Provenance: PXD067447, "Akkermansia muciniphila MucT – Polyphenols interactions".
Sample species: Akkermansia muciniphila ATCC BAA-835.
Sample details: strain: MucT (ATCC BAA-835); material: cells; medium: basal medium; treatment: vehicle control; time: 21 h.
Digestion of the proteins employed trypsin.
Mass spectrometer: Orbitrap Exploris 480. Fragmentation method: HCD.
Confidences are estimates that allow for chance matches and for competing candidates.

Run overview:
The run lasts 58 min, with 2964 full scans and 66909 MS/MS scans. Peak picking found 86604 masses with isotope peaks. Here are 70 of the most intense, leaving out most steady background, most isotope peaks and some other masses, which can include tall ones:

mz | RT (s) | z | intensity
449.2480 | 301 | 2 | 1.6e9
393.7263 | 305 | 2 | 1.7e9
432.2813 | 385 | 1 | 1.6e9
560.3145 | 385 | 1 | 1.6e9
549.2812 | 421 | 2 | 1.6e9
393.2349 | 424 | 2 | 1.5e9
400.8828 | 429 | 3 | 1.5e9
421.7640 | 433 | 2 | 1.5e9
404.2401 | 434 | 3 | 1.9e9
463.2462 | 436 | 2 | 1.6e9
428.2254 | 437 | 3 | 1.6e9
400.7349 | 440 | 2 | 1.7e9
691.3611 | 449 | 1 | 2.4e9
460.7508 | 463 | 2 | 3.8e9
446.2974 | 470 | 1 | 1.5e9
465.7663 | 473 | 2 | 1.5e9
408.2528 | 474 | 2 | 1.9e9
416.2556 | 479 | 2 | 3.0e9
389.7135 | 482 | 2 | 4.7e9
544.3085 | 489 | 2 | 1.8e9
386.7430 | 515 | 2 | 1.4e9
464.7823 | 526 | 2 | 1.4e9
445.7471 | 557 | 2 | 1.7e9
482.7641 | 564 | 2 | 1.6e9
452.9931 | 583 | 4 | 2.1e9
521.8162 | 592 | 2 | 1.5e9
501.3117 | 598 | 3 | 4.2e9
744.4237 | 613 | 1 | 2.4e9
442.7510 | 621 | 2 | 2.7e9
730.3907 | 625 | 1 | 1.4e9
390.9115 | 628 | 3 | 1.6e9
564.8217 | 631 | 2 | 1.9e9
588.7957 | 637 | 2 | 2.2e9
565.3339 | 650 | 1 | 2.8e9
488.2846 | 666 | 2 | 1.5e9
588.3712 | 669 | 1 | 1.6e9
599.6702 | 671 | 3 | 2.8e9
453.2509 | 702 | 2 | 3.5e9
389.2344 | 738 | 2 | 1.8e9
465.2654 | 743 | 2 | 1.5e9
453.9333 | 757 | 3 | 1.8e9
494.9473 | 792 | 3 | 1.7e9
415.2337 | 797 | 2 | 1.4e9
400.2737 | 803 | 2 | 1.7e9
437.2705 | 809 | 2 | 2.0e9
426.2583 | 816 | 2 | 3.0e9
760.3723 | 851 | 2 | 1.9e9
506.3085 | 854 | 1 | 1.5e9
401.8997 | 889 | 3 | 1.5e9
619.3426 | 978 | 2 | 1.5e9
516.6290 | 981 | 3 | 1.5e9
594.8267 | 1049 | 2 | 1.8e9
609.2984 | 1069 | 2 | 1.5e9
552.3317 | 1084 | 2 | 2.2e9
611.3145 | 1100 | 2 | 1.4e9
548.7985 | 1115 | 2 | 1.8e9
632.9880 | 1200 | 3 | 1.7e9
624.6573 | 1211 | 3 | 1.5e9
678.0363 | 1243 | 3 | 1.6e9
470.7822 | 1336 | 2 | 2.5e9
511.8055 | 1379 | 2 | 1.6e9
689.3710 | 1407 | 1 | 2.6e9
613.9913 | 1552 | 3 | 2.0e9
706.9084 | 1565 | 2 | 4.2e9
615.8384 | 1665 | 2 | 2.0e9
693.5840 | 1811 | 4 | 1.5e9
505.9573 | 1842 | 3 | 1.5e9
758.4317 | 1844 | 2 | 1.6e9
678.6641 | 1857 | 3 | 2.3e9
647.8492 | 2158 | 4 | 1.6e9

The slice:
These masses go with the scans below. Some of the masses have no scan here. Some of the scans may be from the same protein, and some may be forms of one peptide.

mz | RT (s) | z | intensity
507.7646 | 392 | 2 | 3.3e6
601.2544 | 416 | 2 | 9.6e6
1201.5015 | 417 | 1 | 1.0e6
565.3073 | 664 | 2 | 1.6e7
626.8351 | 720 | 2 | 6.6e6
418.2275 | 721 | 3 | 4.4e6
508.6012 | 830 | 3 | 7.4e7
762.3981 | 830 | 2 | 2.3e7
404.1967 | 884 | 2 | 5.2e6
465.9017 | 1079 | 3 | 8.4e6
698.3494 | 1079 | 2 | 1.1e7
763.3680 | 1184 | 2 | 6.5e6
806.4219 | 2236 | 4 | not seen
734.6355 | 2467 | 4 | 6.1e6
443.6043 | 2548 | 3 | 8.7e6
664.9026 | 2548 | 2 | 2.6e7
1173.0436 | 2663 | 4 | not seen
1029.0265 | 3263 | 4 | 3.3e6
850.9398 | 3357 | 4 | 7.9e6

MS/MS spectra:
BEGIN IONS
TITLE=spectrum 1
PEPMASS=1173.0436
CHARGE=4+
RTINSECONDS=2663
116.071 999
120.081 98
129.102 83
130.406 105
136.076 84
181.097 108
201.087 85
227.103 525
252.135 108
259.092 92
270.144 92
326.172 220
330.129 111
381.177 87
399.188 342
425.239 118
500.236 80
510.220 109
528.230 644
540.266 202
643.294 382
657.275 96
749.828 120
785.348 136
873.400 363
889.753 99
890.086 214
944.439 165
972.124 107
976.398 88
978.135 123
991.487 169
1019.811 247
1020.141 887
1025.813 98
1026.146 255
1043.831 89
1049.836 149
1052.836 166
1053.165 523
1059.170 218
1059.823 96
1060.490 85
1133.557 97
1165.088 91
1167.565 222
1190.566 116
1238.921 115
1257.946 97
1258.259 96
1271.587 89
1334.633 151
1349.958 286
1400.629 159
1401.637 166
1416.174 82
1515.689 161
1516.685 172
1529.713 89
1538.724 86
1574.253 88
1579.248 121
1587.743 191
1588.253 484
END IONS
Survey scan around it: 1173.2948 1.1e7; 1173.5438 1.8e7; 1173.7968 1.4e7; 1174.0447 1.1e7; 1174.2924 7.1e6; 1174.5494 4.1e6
Assignment: not identified

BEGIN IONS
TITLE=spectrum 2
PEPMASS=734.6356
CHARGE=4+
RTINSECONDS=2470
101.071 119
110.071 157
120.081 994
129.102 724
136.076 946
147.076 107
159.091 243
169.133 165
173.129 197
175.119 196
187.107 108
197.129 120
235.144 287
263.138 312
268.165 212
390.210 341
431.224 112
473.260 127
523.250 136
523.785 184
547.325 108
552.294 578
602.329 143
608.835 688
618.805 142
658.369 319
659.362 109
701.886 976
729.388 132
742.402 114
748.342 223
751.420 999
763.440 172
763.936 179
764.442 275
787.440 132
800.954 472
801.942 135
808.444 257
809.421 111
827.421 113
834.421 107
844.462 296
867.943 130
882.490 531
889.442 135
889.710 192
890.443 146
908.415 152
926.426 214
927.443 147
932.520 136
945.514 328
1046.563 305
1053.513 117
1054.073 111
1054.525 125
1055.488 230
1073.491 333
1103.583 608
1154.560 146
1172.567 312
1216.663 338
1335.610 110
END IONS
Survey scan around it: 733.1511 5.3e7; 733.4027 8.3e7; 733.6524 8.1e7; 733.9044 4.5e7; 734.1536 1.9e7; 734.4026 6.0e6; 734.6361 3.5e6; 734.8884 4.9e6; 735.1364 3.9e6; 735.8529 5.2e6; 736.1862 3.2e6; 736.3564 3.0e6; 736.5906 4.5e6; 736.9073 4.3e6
Assignment: EYKPYTSGFVYVVSVLGTTGGKANLER, 0.99
Peak assignments: immonium F (120.081), immonium Y (136.076), y1 (175.119), internal-VS (187.107), internal-VY-28 (235.144), internal-VY (263.138), y9(2+) (473.260), y10(2+) (523.785), y11(2+) (552.294), y5 (602.329), y12(2+) (608.835), y13(2+) (658.369), y14(2+) (701.886), y15(2+) (751.420), y7 (787.440), y16(2+) (800.954), y8 (844.462), y17(2+) (882.490), b8-18 (908.415), b8 (926.426), y9 (945.514), y10 (1046.563), b9-18 (1055.488), b9 (1073.491), y11 (1103.583), b10-18 (1154.560), b10 (1172.567), y12 (1216.663)

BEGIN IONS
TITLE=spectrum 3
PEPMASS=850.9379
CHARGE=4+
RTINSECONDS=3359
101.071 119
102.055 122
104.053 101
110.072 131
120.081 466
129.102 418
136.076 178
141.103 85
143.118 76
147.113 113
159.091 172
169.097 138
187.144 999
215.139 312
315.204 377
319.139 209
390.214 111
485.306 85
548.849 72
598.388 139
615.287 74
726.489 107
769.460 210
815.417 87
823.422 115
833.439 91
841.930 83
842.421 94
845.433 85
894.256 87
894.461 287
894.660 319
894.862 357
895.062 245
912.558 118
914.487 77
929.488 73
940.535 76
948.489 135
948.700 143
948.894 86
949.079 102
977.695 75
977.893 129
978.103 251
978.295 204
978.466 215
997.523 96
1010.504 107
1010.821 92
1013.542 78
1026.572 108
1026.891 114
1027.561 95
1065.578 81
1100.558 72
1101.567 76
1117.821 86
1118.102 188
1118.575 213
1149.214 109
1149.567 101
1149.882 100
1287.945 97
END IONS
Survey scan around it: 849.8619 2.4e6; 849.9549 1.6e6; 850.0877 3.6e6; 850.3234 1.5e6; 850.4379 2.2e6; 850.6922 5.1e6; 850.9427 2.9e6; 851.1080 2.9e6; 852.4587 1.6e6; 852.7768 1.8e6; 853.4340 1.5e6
Assignment: no peptide assigned

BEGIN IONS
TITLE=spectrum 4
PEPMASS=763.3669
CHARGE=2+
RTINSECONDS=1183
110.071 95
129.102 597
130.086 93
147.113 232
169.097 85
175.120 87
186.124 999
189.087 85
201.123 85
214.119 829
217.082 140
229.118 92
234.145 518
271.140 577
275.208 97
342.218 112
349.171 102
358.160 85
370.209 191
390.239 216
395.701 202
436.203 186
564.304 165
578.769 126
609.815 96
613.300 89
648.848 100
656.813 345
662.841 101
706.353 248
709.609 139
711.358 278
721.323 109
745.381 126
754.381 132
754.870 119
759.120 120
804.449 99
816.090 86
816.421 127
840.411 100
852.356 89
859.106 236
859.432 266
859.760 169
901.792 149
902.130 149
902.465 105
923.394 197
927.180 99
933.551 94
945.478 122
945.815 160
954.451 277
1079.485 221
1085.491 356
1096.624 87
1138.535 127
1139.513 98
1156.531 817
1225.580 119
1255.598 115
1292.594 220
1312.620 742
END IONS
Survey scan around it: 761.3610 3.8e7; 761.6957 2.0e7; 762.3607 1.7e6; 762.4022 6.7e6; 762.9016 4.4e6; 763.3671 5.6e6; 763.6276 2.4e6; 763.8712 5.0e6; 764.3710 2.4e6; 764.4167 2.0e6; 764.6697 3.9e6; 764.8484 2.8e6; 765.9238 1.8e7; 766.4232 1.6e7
Assignment: VNGTIVECNTAYGGK, 0.60 / anything else, 0.40
Peak assignments: y1-18 (129.102), y1-17 (130.086), y1 (147.113), a2 (186.124), b2 (214.119), b3 (271.140), y13(2+) (656.813), b11-17 (1085.491), y12 (1255.598), y13 (1312.620)

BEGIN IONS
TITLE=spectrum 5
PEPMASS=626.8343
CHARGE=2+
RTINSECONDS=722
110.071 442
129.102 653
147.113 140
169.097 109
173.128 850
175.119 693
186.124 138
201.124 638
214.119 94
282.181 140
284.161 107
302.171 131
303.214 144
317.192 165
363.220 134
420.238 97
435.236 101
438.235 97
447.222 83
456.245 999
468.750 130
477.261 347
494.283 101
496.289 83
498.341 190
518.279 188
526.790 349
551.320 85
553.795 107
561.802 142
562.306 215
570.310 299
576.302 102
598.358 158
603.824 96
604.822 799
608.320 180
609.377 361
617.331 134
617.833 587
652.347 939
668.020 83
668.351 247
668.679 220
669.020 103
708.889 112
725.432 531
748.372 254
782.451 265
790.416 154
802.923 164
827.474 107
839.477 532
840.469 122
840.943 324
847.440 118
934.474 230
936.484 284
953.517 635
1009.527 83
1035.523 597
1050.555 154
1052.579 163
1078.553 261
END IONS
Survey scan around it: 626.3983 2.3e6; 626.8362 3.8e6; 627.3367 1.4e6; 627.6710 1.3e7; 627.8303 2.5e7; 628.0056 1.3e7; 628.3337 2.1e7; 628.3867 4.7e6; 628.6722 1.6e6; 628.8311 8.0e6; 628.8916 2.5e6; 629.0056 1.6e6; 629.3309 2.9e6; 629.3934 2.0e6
Assignment: TVTSVYREAAR, 0.99
Peak assignments: a2 (173.128), y1 (175.119), b2 (201.124), b3-18 (284.161), b3 (302.171), y3 (317.192), b8(2+) (468.750), y10(2+) (576.302), p-18(2+) (617.833), y6-17 (748.372), b7-17 (790.416), y7-17 (847.440), y8-17 (934.474), b8 (936.484), y9-17 (1035.523), a10 (1050.555), b10 (1078.553)

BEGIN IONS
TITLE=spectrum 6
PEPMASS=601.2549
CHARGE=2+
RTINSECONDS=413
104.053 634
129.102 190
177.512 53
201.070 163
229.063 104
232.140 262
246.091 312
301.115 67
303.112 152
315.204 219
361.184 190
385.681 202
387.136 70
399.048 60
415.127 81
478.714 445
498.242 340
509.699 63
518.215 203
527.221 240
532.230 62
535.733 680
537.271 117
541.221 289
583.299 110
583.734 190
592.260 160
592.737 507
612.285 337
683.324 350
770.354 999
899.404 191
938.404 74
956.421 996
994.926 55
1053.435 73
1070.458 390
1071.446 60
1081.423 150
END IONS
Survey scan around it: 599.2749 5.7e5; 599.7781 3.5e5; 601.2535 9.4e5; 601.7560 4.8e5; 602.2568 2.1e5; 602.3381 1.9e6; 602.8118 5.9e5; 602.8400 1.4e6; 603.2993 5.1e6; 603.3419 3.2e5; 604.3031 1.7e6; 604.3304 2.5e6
Assignment: MNGESANHEGR, 0.99
Peak assignments: immonium M (104.053), b2-17 (229.063), y2 (232.140), b2 (246.091), internal-NGE (301.115), b3 (303.112), y3 (361.184), y7(2+) (385.681), b4-17 (415.127), y9(2+) (478.714), y4 (498.242), y10-17(2+) (527.221), y10(2+) (535.733), p-17(2+) (592.737), y5 (612.285), y6 (683.324), y7 (770.354), y8 (899.404), y9-18 (938.404), y9 (956.421), y10-17 (1053.435), y10 (1070.458)

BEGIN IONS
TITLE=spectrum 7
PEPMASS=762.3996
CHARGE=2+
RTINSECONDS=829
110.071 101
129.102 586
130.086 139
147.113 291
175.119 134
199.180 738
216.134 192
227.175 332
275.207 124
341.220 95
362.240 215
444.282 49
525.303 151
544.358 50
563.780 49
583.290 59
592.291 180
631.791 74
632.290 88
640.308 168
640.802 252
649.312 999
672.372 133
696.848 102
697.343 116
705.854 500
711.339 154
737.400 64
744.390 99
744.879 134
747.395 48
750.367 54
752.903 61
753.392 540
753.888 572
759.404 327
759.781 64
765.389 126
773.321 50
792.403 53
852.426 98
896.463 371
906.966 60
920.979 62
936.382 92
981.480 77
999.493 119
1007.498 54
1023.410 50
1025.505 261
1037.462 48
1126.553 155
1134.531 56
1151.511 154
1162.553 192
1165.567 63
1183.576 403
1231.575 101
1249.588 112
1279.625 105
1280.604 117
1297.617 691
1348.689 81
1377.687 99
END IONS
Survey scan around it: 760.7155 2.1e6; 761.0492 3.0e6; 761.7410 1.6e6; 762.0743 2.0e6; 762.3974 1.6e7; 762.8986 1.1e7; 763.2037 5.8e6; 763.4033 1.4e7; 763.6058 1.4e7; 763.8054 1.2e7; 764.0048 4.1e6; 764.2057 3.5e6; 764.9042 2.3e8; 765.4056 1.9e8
Assignment: LLNGTEHSFYSKK, 0.99
Peak assignments: immonium H (110.071), y1-18 (129.102), y1-17 (130.086), y1 (147.113), a2 (199.180), internal-SK (216.134), b2 (227.175), y2 (275.207), b3 (341.220), y3 (362.240), y4 (525.303), y9(2+) (563.780), y10-18(2+) (583.290), y10(2+) (592.291), y11-18(2+) (640.308), y11-17(2+) (640.802), y11(2+) (649.312), y5 (672.372), y12-18(2+) (696.848), y12-17(2+) (697.343), y12(2+) (705.854), p-18(2+) (753.392), p-17(2+) (753.888), y6 (759.404), b7 (765.389), b8 (852.426), y7 (896.463), b9-18 (981.480), b9 (999.493), y8-18 (1007.498), y8 (1025.505), y9 (1126.553), b10 (1162.553), y10-18 (1165.567), y10 (1183.576), b11-18 (1231.575), b11 (1249.588), y11 (1297.617), b12 (1377.687)

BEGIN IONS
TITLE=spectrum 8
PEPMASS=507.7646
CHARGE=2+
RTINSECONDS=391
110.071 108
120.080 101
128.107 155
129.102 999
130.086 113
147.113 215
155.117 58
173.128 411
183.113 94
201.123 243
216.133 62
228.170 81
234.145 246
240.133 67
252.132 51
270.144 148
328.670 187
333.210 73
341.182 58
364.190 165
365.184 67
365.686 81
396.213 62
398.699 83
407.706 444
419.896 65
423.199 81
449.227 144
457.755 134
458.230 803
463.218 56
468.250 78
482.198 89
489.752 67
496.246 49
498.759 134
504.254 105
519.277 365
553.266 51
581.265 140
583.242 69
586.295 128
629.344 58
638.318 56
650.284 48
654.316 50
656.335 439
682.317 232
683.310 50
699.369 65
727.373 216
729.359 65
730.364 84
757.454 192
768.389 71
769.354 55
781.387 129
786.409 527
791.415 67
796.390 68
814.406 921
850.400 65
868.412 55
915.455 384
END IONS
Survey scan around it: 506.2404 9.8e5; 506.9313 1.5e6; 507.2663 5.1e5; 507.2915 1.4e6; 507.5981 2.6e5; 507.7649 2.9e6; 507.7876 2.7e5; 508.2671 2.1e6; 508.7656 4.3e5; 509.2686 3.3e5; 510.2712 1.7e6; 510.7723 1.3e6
Assignment: VTSAHGEVSK, 0.99
Peak assignments: immonium H (110.071), y1-18 (129.102), y1-17 (130.086), y1 (147.113), a2 (173.128), b2-18 (183.113), b2 (201.123), y2-18 (216.133), y2 (234.145), b3-18 (270.144), y6(2+) (328.670), y3 (333.210), b4-18 (341.182), y7(2+) (364.190), y8-18(2+) (398.699), y8(2+) (407.706), internal-HGEV (423.199), y9-18(2+) (449.227), y9(2+) (458.230), b5 (496.246), p-18(2+) (498.759), y5 (519.277), a7 (654.316), y6 (656.335), b7 (682.317), y7 (727.373), b8 (781.387), y8-18 (796.390), y8 (814.406), b9-18 (850.400), b9 (868.412), y9 (915.455)

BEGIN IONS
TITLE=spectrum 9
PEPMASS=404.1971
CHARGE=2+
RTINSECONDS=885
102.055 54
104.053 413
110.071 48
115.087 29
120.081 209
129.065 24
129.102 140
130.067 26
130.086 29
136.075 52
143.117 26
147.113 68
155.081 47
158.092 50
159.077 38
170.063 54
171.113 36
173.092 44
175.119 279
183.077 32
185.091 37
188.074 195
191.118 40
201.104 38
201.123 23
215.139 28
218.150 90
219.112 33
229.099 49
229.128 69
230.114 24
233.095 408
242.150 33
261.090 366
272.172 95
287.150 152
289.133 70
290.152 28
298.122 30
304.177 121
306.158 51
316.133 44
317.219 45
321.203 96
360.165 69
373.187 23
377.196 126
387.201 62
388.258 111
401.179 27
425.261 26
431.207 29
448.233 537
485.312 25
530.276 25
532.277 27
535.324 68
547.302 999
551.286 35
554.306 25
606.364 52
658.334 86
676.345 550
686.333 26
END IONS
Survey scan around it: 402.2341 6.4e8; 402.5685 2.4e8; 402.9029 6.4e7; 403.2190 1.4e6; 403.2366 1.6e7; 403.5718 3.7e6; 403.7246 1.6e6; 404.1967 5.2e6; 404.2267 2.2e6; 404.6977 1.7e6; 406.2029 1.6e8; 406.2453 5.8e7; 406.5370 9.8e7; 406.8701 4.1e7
Assignment: MEVAAMR, 0.99
Peak assignments: immonium E (102.055), immonium M (104.053), internal-VA-28 (143.117), y1-17 (158.092), internal-VA (171.113), y1 (175.119), a2 (233.095), internal-VAA (242.150), b2 (261.090), y2-17 (289.133), y2 (306.158), internal-VAAM (373.187), y3 (377.196), y4-17 (431.207), y4 (448.233), y5-17 (530.276), y5 (547.302), y6-18 (658.334), y6 (676.345)
Likely co-fragmented peptide: EAAFAVAK, charge 2, m/z 403.72; its peaks: y1 (147.113), y2 (218.150), y3 (317.219), y4 (388.258), y5 (535.324), y6 (606.364)

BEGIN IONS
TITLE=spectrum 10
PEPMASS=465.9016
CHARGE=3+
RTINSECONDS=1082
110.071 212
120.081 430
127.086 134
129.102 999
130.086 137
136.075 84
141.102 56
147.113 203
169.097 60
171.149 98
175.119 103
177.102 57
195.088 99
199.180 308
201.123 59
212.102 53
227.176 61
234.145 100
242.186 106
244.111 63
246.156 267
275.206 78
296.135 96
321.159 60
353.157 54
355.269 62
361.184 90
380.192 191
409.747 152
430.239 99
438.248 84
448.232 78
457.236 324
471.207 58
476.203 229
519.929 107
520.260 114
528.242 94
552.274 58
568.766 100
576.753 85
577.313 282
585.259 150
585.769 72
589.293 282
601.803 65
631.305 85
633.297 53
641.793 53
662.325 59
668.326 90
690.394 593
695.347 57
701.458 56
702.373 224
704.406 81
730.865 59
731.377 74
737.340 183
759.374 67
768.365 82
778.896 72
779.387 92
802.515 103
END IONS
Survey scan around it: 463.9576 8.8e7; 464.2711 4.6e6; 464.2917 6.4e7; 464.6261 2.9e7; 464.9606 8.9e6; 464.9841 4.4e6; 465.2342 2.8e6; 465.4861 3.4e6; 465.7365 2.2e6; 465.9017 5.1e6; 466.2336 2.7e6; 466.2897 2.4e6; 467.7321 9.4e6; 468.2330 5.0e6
Compared with scan 7, the neutral mass is about 128.10 Da lighter. The peaks in common include that scan's b2 and y1. Shifted by that mass, divided by the ion's charge: scan 7's y3 to 234.145 (y2 here), y6 to 631.305 (y5 here), y7 to 768.365 (y6 here), y10(2+) to 528.242 (y9(2+) here), y11(2+) to 585.259 (y10(2+) here).
Assignment: LLNGTEHSFYSK, 0.99
Peak assignments: immonium H (110.071), immonium F (120.081), y1-18 (129.102), y1-17 (130.086), immonium Y (136.075), y1 (147.113), a2 (199.180), b2 (227.176), y2 (234.145), y9(2+) (528.242), y10-17(2+) (576.753), y10(2+) (585.259), y5 (631.305), y11-17(2+) (633.297), y6 (768.365)

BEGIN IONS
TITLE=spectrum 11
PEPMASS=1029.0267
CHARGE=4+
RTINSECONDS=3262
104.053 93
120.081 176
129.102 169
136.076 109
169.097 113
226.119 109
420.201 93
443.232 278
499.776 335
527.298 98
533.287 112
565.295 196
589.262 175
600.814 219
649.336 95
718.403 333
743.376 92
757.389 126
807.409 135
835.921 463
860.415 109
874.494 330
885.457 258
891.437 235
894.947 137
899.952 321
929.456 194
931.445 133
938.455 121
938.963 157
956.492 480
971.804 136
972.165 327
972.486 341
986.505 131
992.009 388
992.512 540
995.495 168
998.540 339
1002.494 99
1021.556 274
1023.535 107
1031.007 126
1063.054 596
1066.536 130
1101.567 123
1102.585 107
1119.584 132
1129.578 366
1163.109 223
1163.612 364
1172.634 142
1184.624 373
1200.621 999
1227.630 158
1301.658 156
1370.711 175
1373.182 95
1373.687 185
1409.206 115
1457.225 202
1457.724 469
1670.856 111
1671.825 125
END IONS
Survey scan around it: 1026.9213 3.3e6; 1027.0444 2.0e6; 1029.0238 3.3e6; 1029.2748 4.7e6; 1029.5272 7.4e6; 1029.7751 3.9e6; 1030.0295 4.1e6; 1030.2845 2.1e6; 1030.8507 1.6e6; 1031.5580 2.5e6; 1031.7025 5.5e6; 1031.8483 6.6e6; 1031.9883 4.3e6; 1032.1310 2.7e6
Assignment: PFQNRIEIMAPAGSFESLAAALQGGADSVYFGVGKLNMR, 0.99
Peak assignments: immonium M (104.053), immonium F (120.081), immonium Y (136.076), internal-AP (169.097), internal-PAG (226.119), y3 (420.201), b7(2+) (443.232), b8(2+) (499.776), y4 (533.287), b9(2+) (565.295), internal-PAGSFE (589.262), b10(2+) (600.814), b11(2+) (649.336), y6 (718.403), y13(2+) (743.376), y15(2+) (807.409), y16(2+) (835.921), y8 (874.494), b7 (885.457), y17-17(2+) (891.437), b16(2+) (894.947), y17(2+) (899.952), b17-18(2+) (929.456), b17(2+) (938.455), b17(2+)+i (938.963), y18(2+) (956.492), y19(2+) (992.009), y19(2+)+i (992.512), y30(3+) (995.495), b8 (998.540), y9 (1021.556), y21(2+) (1063.054), b21(2+) (1101.567), y22(2+) (1119.584), b9 (1129.578), y23(2+) (1163.109), y23(2+)+i (1163.612), y10 (1184.624), b10 (1200.621), y24(2+) (1227.630), y12 (1370.711), y27(2+) (1373.182), y27(2+)+i (1373.687), y29(2+) (1457.225), y29(2+)+i (1457.724), y16 (1670.856)

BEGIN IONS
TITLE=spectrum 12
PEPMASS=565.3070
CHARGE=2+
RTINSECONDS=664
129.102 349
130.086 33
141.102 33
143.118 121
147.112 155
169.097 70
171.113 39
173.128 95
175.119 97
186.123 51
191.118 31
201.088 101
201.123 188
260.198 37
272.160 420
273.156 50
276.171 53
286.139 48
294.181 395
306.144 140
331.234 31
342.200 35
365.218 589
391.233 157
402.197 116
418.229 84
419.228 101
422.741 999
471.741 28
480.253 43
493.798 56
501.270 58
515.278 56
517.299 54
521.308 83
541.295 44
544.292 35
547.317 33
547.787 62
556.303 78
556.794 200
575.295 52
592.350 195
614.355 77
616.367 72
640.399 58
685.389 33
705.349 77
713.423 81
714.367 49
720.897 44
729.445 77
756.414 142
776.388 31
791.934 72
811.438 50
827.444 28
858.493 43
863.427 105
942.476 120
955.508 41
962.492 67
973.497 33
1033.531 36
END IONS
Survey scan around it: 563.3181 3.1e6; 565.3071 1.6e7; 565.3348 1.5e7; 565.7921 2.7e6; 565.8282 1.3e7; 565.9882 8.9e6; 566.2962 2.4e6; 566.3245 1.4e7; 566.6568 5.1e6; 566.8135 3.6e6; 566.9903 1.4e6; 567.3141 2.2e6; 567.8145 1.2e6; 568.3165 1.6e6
Assignment: GIDLRQQGSR, 0.99
Peak assignments: a2 (143.118), b2 (171.113), y1 (175.119), b3 (286.139), b6(2+) (342.200), y7(2+) (422.741), y8-17(2+) (471.741), y8(2+) (480.253), p-18(2+) (556.303), p-17(2+) (556.794), y5 (575.295), y6-17 (714.367), b7 (811.438), y7-17 (827.444), y8-17 (942.476), b9 (955.508)
Likely co-fragmented peptide: SGKEIVVKAEA, charge 2, m/z 565.83; its peaks: b3 (273.156), b4 (402.197), y4 (418.229), b5 (515.278), y5 (517.299), b6 (614.355), y6 (616.367), b7 (713.423), y7 (729.445), y8 (858.493)

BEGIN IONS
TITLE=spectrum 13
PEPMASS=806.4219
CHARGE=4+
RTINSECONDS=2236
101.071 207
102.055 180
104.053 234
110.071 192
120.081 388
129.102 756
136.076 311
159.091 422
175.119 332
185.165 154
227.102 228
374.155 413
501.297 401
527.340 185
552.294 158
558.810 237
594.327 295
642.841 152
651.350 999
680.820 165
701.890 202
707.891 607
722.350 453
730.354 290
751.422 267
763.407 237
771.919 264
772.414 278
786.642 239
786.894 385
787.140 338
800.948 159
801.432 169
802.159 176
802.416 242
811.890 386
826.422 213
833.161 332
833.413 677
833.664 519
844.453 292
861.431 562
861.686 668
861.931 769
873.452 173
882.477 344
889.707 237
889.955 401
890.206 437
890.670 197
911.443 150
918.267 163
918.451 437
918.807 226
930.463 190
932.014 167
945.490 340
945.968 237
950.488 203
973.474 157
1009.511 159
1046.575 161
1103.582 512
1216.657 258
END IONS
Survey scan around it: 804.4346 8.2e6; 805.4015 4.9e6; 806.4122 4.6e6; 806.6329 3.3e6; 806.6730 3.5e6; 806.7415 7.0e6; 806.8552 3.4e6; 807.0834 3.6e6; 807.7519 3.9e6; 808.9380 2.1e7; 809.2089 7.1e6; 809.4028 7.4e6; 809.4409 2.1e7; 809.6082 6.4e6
Against scan 2, the neutral mass is about 287.15 Da heavier. The peaks in common include that scan's y10, y11, y11(2+), y12, y14(2+), y15(2+), y16(2+) and y17(2+).
Assignment: MREYKPYTSGFVYVVSVLGTTGGKANLER, 0.90
Peak assignments: immonium E (102.055), immonium M (104.053), immonium F (120.081), immonium Y (136.076), y1 (175.119), y11(2+) (552.294), b11(2+) (680.820), y14(2+) (701.890), b12(2+) (730.354), y15(2+) (751.422), y16(2+) (800.948), p-17(4+) (802.159), p-17(4+)+i (802.416), b13(2+) (811.890), y8 (844.453), b14(2+) (861.431), b14(2+)+i (861.931), y17(2+) (882.477), y18(2+) (932.014), b16-17(2+) (945.968), y10 (1046.575), y11 (1103.582), y12 (1216.657)

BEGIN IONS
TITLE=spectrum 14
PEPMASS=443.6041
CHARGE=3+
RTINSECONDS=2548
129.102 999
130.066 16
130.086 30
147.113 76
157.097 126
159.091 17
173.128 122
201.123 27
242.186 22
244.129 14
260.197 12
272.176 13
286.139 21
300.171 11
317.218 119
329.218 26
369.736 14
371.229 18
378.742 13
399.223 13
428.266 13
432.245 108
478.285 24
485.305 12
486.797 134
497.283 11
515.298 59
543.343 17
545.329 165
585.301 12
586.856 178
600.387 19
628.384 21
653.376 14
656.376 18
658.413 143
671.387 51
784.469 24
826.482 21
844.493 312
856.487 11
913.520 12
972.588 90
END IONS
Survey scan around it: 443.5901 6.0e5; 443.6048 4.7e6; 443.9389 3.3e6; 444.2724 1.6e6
Assignment: GVSLKWILDGLK, 0.99
Peak assignments: a2 (129.102), y1-17 (130.086), y1 (147.113), b2 (157.097), immonium W (159.091), internal-SL-28 (173.128), internal-SL (201.123), y2-18 (242.186), b3 (244.129), y2 (260.197), internal-WI-28 (272.176), internal-LDG (286.139), internal-WI (300.171), y3 (317.218), internal-SLK (329.218), internal-ILDG (399.223), internal-LKW (428.266), y4 (432.245), y8-17(2+) (478.285), b5 (485.305), y8(2+) (486.797), internal-SLKW (515.298), y9(2+) (543.343), y5 (545.329), y10(2+) (586.856), b6-18 (653.376), y6 (658.413), b6 (671.387), b7 (784.469), y7-18 (826.482), y7 (844.493), y8 (972.588)

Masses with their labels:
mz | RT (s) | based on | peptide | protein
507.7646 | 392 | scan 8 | VTSAHGEVSK | Uncharacterized protein (B2UMY2)
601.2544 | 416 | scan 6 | MNGESANHEGR | Uncharacterized protein (B2UMY2)
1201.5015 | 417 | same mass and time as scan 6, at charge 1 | MNGESANHEGR | Uncharacterized protein (B2UMY2)
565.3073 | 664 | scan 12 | GIDLRQQGSR | plsY
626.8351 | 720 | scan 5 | TVTSVYREAAR | Peptidase U32 (B2URM8)
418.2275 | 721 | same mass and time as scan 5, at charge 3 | TVTSVYREAAR | Peptidase U32 (B2URM8)
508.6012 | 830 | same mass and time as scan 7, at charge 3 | LLNGTEHSFYSKK | plsY
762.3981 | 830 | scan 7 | LLNGTEHSFYSKK | plsY
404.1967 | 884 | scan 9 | MEVAAMR | Peptidase U32 (B2URM8)
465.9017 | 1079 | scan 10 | LLNGTEHSFYSK | plsY
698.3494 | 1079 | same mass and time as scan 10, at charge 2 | LLNGTEHSFYSK | plsY
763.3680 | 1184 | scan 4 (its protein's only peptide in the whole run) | VNGTIVECNTAYGGK (uncertain) | Uncharacterized Fe-S center protein, putative ferredoxin (B2UN06), if the peptide is right (rests on one peptide)
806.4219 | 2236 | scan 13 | MREYKPYTSGFVYVVSVLGTTGGKANLER | trpA
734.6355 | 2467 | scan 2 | EYKPYTSGFVYVVSVLGTTGGKANLER | trpA
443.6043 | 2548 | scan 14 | GVSLKWILDGLK | trpA
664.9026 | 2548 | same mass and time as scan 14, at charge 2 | GVSLKWILDGLK | trpA
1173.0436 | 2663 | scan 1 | not assigned | -
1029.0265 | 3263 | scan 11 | PFQNRIEIMAPAGSFESLAAALQGGADSVYFGVGKLNMR | Peptidase U32 (B2URM8)
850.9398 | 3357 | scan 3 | not assigned | -

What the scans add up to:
- Scans 2, 13 and 14: 3 peptides of Tryptophan synthase alpha chain (trpA, B2ULH0). These scans cover residues 80-91 and 167-195 of its 262 residues.
- Scans 5, 9 and 11: 3 peptides of Peptidase U32 (Amuc_1288, B2URM8). These scans cover residues 2-40, 267-277 and 373-379 of its 423 residues.
- Scans 6 and 8: 2 peptides of Uncharacterized protein (Amuc_0349, B2UMY2). These scans cover residues 179-188 and 248-258 of its 265 residues.
- Scans 7, 10 and 12: 3 peptides of Glycerol-3-phosphate acyltransferase (plsY, B2UQ95). These scans cover residues 25-34 and 200-212 of its 214 residues.